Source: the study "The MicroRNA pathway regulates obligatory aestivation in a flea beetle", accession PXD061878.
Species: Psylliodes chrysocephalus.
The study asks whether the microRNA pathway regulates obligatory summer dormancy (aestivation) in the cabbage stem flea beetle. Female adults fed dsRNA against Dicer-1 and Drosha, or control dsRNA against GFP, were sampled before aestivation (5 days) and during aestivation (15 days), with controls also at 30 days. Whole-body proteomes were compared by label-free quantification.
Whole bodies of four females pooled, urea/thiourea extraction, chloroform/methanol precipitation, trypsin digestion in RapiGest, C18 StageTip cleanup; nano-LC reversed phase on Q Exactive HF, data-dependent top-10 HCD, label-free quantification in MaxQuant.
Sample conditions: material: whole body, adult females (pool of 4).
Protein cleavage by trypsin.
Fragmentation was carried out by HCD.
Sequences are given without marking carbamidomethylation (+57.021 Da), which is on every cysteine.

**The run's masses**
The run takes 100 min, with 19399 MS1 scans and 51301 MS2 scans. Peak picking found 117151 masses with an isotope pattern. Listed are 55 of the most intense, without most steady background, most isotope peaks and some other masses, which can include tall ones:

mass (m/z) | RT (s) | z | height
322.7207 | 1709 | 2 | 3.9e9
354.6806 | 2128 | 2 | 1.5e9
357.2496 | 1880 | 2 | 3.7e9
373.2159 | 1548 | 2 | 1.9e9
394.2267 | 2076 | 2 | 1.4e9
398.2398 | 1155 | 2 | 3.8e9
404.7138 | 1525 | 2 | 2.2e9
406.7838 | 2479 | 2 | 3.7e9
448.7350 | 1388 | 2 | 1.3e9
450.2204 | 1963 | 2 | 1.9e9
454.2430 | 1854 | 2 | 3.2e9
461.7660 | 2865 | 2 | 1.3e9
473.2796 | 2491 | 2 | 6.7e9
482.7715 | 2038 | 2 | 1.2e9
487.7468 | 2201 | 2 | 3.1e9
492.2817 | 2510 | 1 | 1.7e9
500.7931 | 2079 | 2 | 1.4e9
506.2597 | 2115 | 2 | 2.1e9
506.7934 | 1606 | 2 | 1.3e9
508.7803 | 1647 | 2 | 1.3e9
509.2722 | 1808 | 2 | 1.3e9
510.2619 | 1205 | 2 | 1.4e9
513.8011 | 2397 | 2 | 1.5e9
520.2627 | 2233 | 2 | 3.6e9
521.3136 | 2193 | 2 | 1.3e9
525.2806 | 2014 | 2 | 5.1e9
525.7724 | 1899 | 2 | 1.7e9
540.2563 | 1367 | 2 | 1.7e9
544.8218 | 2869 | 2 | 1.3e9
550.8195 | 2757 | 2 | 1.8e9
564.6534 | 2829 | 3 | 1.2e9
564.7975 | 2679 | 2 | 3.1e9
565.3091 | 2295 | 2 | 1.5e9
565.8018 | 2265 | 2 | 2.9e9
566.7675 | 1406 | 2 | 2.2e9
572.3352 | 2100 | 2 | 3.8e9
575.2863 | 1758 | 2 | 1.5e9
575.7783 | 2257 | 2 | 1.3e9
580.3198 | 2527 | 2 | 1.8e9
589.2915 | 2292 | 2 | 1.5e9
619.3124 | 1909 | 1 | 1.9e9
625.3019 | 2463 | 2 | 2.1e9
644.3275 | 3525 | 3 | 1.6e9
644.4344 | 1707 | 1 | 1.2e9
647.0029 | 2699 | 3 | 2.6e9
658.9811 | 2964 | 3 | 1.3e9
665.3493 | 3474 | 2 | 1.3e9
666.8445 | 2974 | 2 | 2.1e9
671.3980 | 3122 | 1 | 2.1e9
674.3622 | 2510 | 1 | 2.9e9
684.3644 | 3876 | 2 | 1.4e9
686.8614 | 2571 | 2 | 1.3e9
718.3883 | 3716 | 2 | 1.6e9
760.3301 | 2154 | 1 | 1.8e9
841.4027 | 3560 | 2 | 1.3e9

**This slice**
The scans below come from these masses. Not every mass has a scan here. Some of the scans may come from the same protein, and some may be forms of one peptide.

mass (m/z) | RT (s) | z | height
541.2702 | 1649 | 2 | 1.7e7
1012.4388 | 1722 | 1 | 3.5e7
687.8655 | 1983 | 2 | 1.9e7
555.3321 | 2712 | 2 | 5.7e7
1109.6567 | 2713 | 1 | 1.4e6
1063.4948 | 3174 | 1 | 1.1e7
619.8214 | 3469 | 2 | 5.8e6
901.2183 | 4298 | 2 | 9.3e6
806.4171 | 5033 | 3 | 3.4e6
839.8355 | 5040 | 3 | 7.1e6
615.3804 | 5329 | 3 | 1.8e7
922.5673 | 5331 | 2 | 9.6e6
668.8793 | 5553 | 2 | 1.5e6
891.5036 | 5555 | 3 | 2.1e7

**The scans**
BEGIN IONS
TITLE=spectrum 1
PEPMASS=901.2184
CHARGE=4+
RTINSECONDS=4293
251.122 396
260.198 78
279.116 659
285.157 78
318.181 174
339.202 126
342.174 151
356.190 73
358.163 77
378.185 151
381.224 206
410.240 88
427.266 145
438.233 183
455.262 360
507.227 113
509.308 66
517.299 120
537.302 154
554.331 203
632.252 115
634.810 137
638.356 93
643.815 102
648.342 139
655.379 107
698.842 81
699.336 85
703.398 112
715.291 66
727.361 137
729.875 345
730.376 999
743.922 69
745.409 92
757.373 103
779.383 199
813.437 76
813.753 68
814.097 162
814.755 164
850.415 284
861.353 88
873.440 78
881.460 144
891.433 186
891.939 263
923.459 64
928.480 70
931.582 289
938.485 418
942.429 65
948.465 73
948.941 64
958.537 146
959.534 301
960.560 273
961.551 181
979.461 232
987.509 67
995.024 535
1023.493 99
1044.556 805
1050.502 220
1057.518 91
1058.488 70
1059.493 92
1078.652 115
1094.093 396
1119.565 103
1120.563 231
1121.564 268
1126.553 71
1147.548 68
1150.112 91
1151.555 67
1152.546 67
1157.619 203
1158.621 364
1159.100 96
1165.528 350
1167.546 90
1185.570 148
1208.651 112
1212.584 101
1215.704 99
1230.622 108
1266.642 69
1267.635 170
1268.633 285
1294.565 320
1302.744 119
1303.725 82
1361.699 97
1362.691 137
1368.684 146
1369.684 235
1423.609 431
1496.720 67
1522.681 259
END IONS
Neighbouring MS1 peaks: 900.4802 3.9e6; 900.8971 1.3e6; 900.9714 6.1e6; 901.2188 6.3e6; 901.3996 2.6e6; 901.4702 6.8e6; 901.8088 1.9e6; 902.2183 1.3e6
Ions assigned: 381.22: y3 +HPK | 931.58: y8 | 1078.65: y9 +F | 1215.70: y10 +H | 1302.74: y11 +S | 743.92: y13²⁺ +AL | 881.46: y15²⁺ +CD | 938.49: y16²⁺ +N | 995.02: y17²⁺ +L | 1044.56: y18²⁺ +V | 1094.09: y19²⁺ +V | 1208.65: y21²⁺ +TQ | 342.17: b4 | 455.26: b5 +I | 554.33: b6 +V | 655.38: b7 +T | 813.44: b9 +GT | 928.48: b10 +D | 1057.52: b11 +E | 1185.57: b12 +Q | 438.23: b5-NH3 | 537.30: b6-NH3 | 638.36: b7-NH3 | 1167.55: b12-H2O | 1268.63: b13-H2O | 1496.72: b15-NH3 | 427.27: a5 | 285.16: GNI internal
ID: AVGNIVTGTDEQTQVVLNCDALSHFPNLLIHPK selected as M+1
Confidence: confident
Also possible: nothing close
From: Importin subunit alpha (PSYICH_LOCUS13684, A0A9P0GFE4)

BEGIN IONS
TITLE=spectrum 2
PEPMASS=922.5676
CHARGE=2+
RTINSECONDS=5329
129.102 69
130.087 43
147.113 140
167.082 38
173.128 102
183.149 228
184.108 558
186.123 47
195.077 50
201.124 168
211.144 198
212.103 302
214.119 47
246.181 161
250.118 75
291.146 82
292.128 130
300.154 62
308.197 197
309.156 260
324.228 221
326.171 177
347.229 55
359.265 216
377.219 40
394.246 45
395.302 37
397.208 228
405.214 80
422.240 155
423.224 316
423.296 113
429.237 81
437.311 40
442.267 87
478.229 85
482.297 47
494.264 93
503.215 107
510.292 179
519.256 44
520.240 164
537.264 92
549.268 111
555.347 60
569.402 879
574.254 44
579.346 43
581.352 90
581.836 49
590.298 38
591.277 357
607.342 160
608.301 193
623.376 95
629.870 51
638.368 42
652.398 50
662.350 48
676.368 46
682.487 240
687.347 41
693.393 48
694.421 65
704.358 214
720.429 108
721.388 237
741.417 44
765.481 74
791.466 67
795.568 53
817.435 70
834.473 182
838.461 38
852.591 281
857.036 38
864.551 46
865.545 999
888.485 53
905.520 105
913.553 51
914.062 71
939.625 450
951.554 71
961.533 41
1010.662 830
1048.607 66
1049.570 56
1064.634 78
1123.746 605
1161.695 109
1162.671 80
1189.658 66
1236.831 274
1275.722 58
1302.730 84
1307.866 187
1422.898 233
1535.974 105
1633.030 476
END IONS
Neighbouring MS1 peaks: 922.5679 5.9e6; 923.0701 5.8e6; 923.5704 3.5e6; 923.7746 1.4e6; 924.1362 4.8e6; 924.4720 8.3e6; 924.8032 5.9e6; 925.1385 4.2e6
Ions assigned: 147.11: y1 +K | 246.18: y2 +V | 359.27: y3 +L | 569.40: y5 +PI | 682.49: y6 +L | 795.57: y7 +I | 852.59: y8 +G | 939.63: y9 +S | 1010.66: y10 +A | 1123.75: y11 +I | 1236.83: y12 +L | 1307.87: y13 +A | 1422.90: y14 +D | 1535.97: y15 +I | 1633.03: y16 +P | 865.55: y17²⁺ +P | 212.10: b2 +NP | 309.16: b3 +P | 422.24: b4 +I | 537.26: b5 +D | 608.30: b6 +A | 721.39: b7 +L | 834.47: b8 +I | 1049.57: b11 +ASG | 1275.72: b13 +IL | 129.10: y1-H2O | 130.09: y1-NH3 | 857.04: y17-NH3²⁺ | 195.08: b2-NH3 | 291.15: b3-H2O | 292.13: b3-NH3 | 405.21: b4-NH3 | 519.26: b5-H2O | 520.24: b5-NH3 | 590.30: b6-H2O | 591.28: b6-NH3 | 704.36: b7-NH3 | 888.49: b9-NH3 | 184.11: a2 | 394.25: a4 | 693.39: a7 | 913.55: prec-H2O²⁺ | 914.06: prec-NH3²⁺ | 183.15: PI-CO internal | 211.14: PI internal | 300.15: IDA internal | 308.20: PPI internal | 324.23: ILP internal | 326.17: PID internal | 397.21: PIDA internal | 423.22: PPID internal | 423.30: PILV internal | 437.31: ILPI internal | 494.26: PPIDA internal | 510.29: PIDAL internal | 607.34: PPIDAL internal | 623.38: PIDALI internal
ID: NPPIDALIASGILPILVK
Confidence: confident
Also possible: nothing close
From: Importin subunit alpha (PSYICH_LOCUS13684, A0A9P0GFE4)

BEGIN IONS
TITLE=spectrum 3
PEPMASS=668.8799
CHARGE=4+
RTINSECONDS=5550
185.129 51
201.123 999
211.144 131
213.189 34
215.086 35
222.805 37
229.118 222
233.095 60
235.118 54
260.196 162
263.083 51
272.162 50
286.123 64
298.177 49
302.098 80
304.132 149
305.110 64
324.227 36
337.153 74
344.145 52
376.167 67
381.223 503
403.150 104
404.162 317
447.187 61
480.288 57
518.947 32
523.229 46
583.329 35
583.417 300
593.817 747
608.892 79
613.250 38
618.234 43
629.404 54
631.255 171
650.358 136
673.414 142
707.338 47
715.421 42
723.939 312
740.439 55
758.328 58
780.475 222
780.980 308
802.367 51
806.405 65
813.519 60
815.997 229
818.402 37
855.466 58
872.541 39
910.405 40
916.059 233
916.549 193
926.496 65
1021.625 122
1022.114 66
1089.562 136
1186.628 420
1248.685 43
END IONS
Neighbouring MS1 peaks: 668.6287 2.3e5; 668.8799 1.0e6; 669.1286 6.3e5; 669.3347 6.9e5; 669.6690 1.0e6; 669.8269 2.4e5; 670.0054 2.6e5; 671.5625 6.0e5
Ions assigned: 260.20: y2 +IK | 583.42: y5 +PIL | 608.89: y11²⁺ | 673.41: y12²⁺ +E | 723.94: y13²⁺ +T | 780.48: y14²⁺ +L | 816.00: y15²⁺ +A | 872.54: y16²⁺ +L | 916.06: y17²⁺ +S | 229.12: b2 +DI | 344.15: b3 +D | 631.26: b6 +GET | 715.42: y13-NH3²⁺ | 613.25: b6-H2O | 910.41: b9-H2O | 201.12: a2 | 272.16: SLA internal | 298.18: PIS internal | 302.10: DGE internal | 324.23: PIL internal | 780.98: y14²⁺+i
ID: DIDGETPISLALTEGLNHLVPILIK selected as M+1
Confidence: confident
Also possible: nothing close
From: FYVE-type domain-containing protein (PSYICH_LOCUS1145, A0A9P0CHZ5)

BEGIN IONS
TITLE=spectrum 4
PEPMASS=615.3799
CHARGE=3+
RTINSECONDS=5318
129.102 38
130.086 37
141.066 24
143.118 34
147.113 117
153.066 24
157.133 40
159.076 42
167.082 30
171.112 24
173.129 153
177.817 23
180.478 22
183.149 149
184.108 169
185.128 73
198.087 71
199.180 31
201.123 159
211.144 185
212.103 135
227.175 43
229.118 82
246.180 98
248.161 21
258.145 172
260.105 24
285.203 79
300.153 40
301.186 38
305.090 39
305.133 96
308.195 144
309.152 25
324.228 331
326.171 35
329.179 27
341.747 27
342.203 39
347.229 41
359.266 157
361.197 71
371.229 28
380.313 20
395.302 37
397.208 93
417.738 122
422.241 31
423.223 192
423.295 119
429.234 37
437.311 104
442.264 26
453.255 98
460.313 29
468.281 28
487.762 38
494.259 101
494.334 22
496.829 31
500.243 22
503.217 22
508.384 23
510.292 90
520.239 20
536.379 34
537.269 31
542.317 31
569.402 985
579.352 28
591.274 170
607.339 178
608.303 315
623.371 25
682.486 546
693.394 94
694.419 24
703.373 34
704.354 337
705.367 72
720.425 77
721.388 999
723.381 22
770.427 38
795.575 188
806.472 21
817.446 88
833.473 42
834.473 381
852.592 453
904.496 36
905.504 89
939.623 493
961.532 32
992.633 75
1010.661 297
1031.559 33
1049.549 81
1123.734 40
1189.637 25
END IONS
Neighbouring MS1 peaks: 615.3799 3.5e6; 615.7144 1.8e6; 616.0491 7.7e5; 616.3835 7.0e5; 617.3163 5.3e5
Same neutral mass as scan 2, at another charge and at about the same time. Recurring here: that scan's y3, y5, y6, y7, y8, y9, y10 and y11.
Ions assigned: 147.11: y1 +K | 246.18: y2 +V | 359.27: y3 +L | 569.40: y5 +PI | 285.20: y5²⁺ | 682.49: y6 +L | 341.75: y6²⁺ | 795.58: y7 +I | 852.59: y8 +G | 939.62: y9 +S | 1010.66: y10 +A | 1123.73: y11 +I | 212.10: b2 +NP | 309.15: b3 +P | 422.24: b4 +I | 537.27: b5 +D | 608.30: b6 +A | 721.39: b7 +L | 834.47: b8 +I | 905.50: b9 +A | 129.10: y1-H2O | 130.09: y1-NH3 | 496.83: y10-H2O²⁺ | 520.24: b5-NH3 | 591.27: b6-NH3 | 703.37: b7-H2O | 704.35: b7-NH3 | 817.45: b8-NH3 | 1031.56: b11-H2O | 184.11: a2 | 693.39: a7 | 806.47: a8 | 141.07: AS-H2O internal | 143.12: GI-CO internal | 157.13: AL-CO internal | 159.08: AS internal | 171.11: GI internal | 183.15: PI-CO internal | 185.13: AL internal | 199.18: LI-CO internal | 201.12: ID-CO internal | 211.14: PI internal | 227.18: LI internal | 229.12: ID internal | 258.15: SGI internal | 300.15: IDA internal | 308.20: PPI internal | 324.23: ILP internal | 326.17: PID internal | 371.23: SGIL internal | 397.21: PIDA internal | 423.22: PPID internal | 423.30: PILV internal | 437.31: ILPI internal | 494.26: PPIDA internal | 510.29: PIDAL internal
ID: NPPIDALIASGILPILVK
Confidence: confident
Also possible: nothing close
From: Importin subunit alpha (PSYICH_LOCUS13684, A0A9P0GFE4)

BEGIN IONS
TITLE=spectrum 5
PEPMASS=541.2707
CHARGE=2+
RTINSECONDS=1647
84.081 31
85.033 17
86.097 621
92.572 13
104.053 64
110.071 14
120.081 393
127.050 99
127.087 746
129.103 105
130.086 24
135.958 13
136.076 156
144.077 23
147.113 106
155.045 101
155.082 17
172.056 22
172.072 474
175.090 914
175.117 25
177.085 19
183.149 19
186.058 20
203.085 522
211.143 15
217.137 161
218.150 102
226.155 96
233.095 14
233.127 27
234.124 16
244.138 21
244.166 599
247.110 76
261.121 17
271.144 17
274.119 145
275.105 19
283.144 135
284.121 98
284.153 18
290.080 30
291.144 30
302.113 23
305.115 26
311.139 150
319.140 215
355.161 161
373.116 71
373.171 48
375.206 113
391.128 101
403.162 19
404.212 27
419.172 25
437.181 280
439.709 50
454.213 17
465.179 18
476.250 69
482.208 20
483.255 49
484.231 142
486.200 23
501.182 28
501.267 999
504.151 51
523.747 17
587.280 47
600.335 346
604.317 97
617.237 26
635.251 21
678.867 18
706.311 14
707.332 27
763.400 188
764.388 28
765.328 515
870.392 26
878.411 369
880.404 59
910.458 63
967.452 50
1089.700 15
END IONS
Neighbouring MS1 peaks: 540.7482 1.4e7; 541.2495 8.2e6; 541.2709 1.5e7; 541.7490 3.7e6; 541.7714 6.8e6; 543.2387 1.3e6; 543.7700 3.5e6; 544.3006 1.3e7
Ions assigned: 147.11: y1 +K | 218.15: y2 +A | 404.21: y4 +GE | 501.27: y5 +P | 600.34: y6 +V | 763.40: y7 +Y | 910.46: y8 +F | 172.07: b2 +GN | 319.14: b3 +F | 482.21: b4 +Y | 129.10: y1-H2O | 130.09: y1-NH3 | 483.26: y5-H2O | 155.05: b2-NH3 | 302.11: b3-NH3 | 465.18: b4-NH3 | 144.08: a2 | 291.14: a3 | 355.16: PGEA internal | 84.08: Imm-K-NH3 | 120.08: Imm-F | 136.08: Imm-Y
ID: GNFYVPGEAK
Confidence: confident
Also possible: nothing close
From: Large ribosomal subunit protein uL30 (PSYICH_LOCUS6623, A0A9P0GEJ5)

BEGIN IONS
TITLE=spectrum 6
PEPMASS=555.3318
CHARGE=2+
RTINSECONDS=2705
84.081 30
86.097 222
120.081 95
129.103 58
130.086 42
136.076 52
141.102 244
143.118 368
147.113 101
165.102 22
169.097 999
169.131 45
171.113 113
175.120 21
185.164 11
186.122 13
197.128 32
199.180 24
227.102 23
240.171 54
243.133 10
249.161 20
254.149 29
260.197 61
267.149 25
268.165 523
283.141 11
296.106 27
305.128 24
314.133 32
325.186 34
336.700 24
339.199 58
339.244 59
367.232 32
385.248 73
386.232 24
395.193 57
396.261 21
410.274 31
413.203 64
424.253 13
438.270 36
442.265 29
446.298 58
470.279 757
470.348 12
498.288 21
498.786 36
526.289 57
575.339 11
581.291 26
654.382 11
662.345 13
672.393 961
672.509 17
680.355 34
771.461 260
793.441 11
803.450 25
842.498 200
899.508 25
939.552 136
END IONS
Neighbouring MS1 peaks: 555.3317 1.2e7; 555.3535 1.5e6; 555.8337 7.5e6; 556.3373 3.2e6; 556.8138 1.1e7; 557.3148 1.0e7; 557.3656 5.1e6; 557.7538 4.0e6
Ions assigned: 147.11: y1 +K | 260.20: y2 +L | 446.30: y4 +SV | 575.34: y5 +E | 672.39: y6 +P | 336.70: y6²⁺ | 771.46: y7 +V | 386.23: y7²⁺ | 842.50: y8 +A | 939.55: y9 +P | 470.28: y9²⁺ | 171.11: b2 +GL | 268.17: b3 +P | 339.20: b4 +A | 438.27: b5 +V | 129.10: y1-H2O | 130.09: y1-NH3 | 654.38: y6-H2O | 143.12: a2 | 240.17: a3 | 410.27: a5 | 141.10: PA-CO internal | 169.10: PA internal | 197.13: VP internal | 227.10: PE internal | 314.13: PES internal | 413.20: VPES internal | 526.29: PESVL internal | 581.29: PAVPES internal | 84.08: Imm-K-NH3 | 86.10: Imm-L/I
ID: GLPAVPESVLK
Confidence: confident
Also possible: nothing close
From: Large ribosomal subunit protein uL30 (PSYICH_LOCUS6623, A0A9P0GEJ5)

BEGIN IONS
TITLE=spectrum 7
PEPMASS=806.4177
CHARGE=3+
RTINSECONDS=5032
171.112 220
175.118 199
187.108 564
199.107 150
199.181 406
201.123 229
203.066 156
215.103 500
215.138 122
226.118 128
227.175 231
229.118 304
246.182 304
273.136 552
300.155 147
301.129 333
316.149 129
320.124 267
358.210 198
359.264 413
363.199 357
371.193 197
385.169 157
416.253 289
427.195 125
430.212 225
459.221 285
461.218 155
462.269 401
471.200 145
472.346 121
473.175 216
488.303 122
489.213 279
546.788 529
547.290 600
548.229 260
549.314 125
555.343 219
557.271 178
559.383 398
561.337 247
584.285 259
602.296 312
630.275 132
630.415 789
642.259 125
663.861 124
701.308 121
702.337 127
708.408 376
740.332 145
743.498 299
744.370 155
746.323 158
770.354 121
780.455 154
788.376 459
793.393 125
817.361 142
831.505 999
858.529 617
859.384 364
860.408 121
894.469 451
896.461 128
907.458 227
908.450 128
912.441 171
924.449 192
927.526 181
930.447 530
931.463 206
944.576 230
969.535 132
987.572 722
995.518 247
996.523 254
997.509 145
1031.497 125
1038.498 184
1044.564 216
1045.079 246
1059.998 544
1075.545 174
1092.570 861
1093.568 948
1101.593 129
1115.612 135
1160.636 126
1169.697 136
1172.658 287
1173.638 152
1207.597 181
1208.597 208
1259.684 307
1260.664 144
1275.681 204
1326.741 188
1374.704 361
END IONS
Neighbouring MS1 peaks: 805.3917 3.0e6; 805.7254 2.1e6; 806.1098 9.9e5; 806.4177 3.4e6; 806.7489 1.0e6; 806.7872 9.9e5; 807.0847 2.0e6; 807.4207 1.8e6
Ions assigned: 246.18: y2 +VK | 359.26: y3 +I | 472.35: y4 +I | 559.38: y5 +S | 630.42: y6 +A | 743.50: y7 +I | 858.53: y8 +D | 987.57: y9 +E | 1172.66: y11 +GQ | 1259.68: y12 +S | 1374.70: y13 +D | 171.11: b2 +LG | 489.21: b5 +SCA | 602.30: b6 +L | 788.38: b7 +W | 930.45: b9 +AA | 549.31: y10-H2O²⁺ | 471.20: b5-H2O | 584.29: b6-H2O | 770.35: b7-H2O | 912.44: b9-H2O | 461.22: a5 | 300.16: ALD internal | 316.15: LDS internal | 371.19: AALD internal
ID: LGSCALWAALDSGQEDIASIIVK
Confidence: confident
Also possible: nothing close
From: FYVE-type domain-containing protein (PSYICH_LOCUS1145, A0A9P0CHZ5)

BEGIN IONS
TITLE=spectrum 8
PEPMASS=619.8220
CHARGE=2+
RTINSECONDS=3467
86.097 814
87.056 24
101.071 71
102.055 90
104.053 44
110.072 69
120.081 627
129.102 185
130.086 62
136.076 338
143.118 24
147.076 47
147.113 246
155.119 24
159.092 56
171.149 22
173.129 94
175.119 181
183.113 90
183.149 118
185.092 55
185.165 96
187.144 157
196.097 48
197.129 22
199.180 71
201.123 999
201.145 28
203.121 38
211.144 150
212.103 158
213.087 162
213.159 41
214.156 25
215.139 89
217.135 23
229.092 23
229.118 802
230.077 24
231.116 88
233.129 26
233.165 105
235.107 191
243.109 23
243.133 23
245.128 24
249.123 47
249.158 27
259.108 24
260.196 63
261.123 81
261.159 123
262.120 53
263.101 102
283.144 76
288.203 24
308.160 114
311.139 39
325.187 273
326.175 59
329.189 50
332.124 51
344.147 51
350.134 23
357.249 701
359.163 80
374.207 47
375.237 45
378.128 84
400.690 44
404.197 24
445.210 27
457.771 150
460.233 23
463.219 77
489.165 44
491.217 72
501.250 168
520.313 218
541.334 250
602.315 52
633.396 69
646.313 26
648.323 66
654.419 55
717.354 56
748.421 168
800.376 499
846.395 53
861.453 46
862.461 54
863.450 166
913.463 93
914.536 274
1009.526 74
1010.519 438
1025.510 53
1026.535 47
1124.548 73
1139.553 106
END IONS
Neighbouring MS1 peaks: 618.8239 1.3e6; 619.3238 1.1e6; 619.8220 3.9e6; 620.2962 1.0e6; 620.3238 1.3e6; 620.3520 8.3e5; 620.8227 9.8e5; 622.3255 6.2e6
Ions assigned: 175.12: y1 +R | 800.38: y6 | 400.69: y6²⁺ | 913.46: y7 +I | 1026.54: y8 +L | 212.10: b2 +NP | 325.19: b3 +L | 1009.53: y8-NH3 | 308.16: b3-NH3 | 87.06: a1 | 86.10: Imm-L/I | 104.05: Imm-M | 120.08: Imm-F | 136.08: Imm-Y
ID: NPLIPSMYFR selected as M+1
Confidence: unlikely
Also possible: LDFSSFNALPK, unlikely
From: 1-acyl-sn-glycerol-3-phosphate acyltransferase (PSYICH_LOCUS11155, A0A9P0GCU8), if the peptide is right

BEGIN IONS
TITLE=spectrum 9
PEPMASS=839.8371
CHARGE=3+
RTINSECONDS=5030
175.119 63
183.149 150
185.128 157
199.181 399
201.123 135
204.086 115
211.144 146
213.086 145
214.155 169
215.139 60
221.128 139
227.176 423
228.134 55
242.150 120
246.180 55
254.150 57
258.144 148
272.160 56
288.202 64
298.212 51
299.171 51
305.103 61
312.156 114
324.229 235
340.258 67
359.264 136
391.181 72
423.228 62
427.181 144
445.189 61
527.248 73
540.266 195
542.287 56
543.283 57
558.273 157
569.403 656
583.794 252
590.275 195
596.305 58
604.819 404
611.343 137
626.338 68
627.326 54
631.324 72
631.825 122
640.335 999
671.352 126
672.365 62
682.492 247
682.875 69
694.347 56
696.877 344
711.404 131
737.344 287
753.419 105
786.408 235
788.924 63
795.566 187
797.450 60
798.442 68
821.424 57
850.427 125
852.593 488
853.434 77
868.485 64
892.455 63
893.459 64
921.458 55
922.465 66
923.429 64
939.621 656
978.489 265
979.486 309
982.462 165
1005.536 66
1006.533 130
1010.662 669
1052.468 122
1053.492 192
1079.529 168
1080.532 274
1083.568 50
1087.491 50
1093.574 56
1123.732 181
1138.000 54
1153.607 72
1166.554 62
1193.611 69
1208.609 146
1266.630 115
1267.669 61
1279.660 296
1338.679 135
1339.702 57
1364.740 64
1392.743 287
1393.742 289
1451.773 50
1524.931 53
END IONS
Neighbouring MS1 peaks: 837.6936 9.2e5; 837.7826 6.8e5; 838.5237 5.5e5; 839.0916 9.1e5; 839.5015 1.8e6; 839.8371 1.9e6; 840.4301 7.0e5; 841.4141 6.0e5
Ions assigned: 246.18: y2 +VK | 359.26: y3 +L | 569.40: y5 +PI | 682.49: y6 +L | 795.57: y7 +I | 852.59: y8 +G | 939.62: y9 +S | 1010.66: y10 +A | 1123.73: y11 +I | 227.18: b2 +LL | 672.37: b6 | 786.41: b7 +N | 1208.61: b11 | 604.82: b11²⁺ | 1279.66: b12 +A | 640.34: b12²⁺ | 1392.74: b13 +L | 696.88: b13²⁺ | 753.42: b14²⁺ +I | 788.92: b15²⁺ +A | 596.31: b11-NH3²⁺ | 631.32: b12-H2O²⁺ | 631.83: b12-NH3²⁺ | 199.18: a2 | 183.15: PI-CO internal | 185.13: AL internal | 201.12: LS internal | 211.14: PI internal | 254.15: IAS-H2O internal | 258.14: SGI internal | 272.16: IAS internal | 298.21: ALI internal | 324.23: ILP internal | 1393.74: b13+i
ID: LLSSDRNPPIDALIASGILPILVK selected as M+2
Confidence: confident
Also possible: nothing close
From: Importin subunit alpha (PSYICH_LOCUS13684, A0A9P0GFE4)

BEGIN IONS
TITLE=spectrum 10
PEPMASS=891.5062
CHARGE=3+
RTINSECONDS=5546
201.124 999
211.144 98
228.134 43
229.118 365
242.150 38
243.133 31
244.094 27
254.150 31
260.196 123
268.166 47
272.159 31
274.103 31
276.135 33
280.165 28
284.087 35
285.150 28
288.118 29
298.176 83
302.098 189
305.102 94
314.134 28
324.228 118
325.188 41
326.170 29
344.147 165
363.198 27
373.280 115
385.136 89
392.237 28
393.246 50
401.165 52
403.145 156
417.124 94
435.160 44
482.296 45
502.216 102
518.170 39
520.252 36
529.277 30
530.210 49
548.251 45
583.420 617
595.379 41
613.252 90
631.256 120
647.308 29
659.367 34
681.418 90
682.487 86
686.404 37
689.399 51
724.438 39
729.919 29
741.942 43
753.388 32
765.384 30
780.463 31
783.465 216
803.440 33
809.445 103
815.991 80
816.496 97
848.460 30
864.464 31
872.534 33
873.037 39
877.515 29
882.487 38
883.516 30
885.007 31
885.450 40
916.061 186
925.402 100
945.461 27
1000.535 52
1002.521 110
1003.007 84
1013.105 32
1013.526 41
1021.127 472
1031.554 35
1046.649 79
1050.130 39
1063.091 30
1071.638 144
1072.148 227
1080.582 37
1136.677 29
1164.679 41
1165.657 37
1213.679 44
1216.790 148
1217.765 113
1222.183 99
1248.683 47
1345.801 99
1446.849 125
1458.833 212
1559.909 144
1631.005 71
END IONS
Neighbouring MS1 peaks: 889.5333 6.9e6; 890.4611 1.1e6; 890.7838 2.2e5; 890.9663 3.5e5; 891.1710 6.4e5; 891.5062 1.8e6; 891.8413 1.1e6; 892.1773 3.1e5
Ions assigned: 260.20: y2 +IK | 373.28: y3 +L | 583.42: y5 +PI | 682.49: y6 +V | 1216.79: y11 | 1345.80: y12 +E | 1446.85: y13 +T | 1631.01: y15 +AL | 815.99: y15²⁺ | 872.53: y16²⁺ +L | 916.06: y17²⁺ +S | 1021.13: y19²⁺ +PI | 1071.64: y20²⁺ +T | 1164.68: y22²⁺ +GE | 1222.18: y23²⁺ +D | 229.12: b2 +DI | 344.15: b3 +D | 401.17: b4 +G | 530.21: b5 +E | 631.26: b6 +T | 1213.68: y23-NH3²⁺ | 613.25: b6-H2O | 201.12: a2 | 502.22: a5 | 211.14: PI internal | 228.13: LN internal | 254.15: SLA-H2O internal | 272.16: SLA internal | 280.17: PIS-H2O internal | 284.09: DGE-H2O internal | 288.12: GET internal | 298.18: PIS internal | 302.10: DGE internal | 324.23: PIL internal | 403.15: DGET internal | 482.30: PISLA internal | 595.38: PISLAL internal | 816.50: y15²⁺+i | 873.04: y16²⁺+i | 1072.15: y20²⁺+i
ID: DIDGETPISLALTEGLNHLVPILIK selected as M+1
Confidence: confident
Also possible: nothing close
From: FYVE-type domain-containing protein (PSYICH_LOCUS1145, A0A9P0CHZ5)

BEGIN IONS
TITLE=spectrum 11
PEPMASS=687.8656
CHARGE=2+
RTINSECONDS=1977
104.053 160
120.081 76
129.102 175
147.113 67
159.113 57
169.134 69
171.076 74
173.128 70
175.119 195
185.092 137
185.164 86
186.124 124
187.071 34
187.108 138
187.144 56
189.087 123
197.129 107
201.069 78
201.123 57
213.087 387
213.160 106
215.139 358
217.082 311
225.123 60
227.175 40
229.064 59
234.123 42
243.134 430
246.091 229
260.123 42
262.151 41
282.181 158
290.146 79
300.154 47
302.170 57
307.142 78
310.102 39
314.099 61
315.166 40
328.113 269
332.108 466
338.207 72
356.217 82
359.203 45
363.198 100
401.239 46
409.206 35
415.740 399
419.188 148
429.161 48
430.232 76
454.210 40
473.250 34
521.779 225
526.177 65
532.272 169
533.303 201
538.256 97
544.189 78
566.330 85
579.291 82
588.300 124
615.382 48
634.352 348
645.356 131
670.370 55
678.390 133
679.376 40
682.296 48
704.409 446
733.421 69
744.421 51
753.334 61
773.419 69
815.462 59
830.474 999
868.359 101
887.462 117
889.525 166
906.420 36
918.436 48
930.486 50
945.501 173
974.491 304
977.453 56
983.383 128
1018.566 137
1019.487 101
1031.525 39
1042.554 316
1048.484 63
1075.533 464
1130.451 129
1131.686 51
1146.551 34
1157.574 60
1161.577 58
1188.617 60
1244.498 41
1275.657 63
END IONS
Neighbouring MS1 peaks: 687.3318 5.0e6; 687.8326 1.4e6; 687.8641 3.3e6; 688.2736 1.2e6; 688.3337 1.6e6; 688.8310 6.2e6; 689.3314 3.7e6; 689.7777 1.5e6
Ions assigned: 175.12: y1 +R | 290.15: y2 +D | 419.19: y3 +E | 532.27: y4 +I | 645.36: y5 +I | 773.42: y6 +Q | 887.46: y7 +N | 974.49: y8 +S | 1075.53: y9 +T | 1188.62: y10 +I | 1275.66: y11 +S | 187.11: b2 +VS | 401.24: b4 +IT | 282.18: b3-H2O | 159.11: a2
ID: VSITSNQIIEDR
Confidence: confident
Also possible: nothing close
From: Large ribosomal subunit protein uL30 (PSYICH_LOCUS6623, A0A9P0GEJ5)
Likely co-fragmented peptide: TDDPDPVTGLTSR/2 at m/z 687.33, with 217.08: b2 | 262.15: y2 | 332.11: b3 | 363.20: y3 | 429.16: b4 | 533.30: y5 | 544.19: b5 | 634.35: y6 | 733.42: y7 | 830.47: y8 | 945.50: y9 | 1042.55: y10 | 1157.57: y11

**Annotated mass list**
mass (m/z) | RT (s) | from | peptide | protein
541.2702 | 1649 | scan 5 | GNFYVPGEAK | Large ribosomal subunit protein uL30 (A0A9P0GEJ5)
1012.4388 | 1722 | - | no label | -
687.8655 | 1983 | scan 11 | VSITSNQIIEDR | Large ribosomal subunit protein uL30 (A0A9P0GEJ5)
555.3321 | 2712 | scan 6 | GLPAVPESVLK | Large ribosomal subunit protein uL30 (A0A9P0GEJ5)
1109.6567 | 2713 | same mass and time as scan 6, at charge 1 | GLPAVPESVLK | Large ribosomal subunit protein uL30 (A0A9P0GEJ5)
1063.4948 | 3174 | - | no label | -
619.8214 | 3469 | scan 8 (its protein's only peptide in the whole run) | NPLIPSMYFR selected as M+1 (only a guess) | 1-acyl-sn-glycerol-3-phosphate acyltransferase (A0A9P0GCU8), if the peptide is right (rests on one peptide)
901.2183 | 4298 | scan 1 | AVGNIVTGTDEQTQVVLNCDALSHFPNLLIHPK selected as M+1 | Importin subunit alpha (A0A9P0GFE4)
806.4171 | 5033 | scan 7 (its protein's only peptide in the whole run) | LGSCALWAALDSGQEDIASIIVK | FYVE-type domain-containing protein (A0A9P0CHZ5) (rests on one peptide)
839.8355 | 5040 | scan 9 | LLSSDRNPPIDALIASGILPILVK selected as M+2 | Importin subunit alpha (A0A9P0GFE4)
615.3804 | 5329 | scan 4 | NPPIDALIASGILPILVK | Importin subunit alpha (A0A9P0GFE4)
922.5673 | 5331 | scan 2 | NPPIDALIASGILPILVK | Importin subunit alpha (A0A9P0GFE4)
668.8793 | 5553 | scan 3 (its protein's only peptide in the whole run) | DIDGETPISLALTEGLNHLVPILIK selected as M+1 | FYVE-type domain-containing protein (A0A9P0CHZ5) (rests on one peptide)
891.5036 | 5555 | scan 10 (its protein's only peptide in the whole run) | DIDGETPISLALTEGLNHLVPILIK selected as M+1 | FYVE-type domain-containing protein (A0A9P0CHZ5) (rests on one peptide)

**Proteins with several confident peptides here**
- Scans 1, 2, 4 and 9: 3 peptides of Importin subunit alpha (PSYICH_LOCUS13684, A0A9P0GFE4). These scans cover residues 95-118 and 304-336 of its 516 residues.
- Scans 3, 7 and 10: 2 peptides of FYVE-type domain-containing protein (PSYICH_LOCUS1145, A0A9P0CHZ5). These scans cover residues 22-46 and 123-145 of its 604 residues.
- Scans 5, 6 and 11: 3 peptides of Large ribosomal subunit protein uL30 (PSYICH_LOCUS6623, A0A9P0GEJ5). These scans cover residues 19-29, 88-97 and 176-187 of its 257 residues.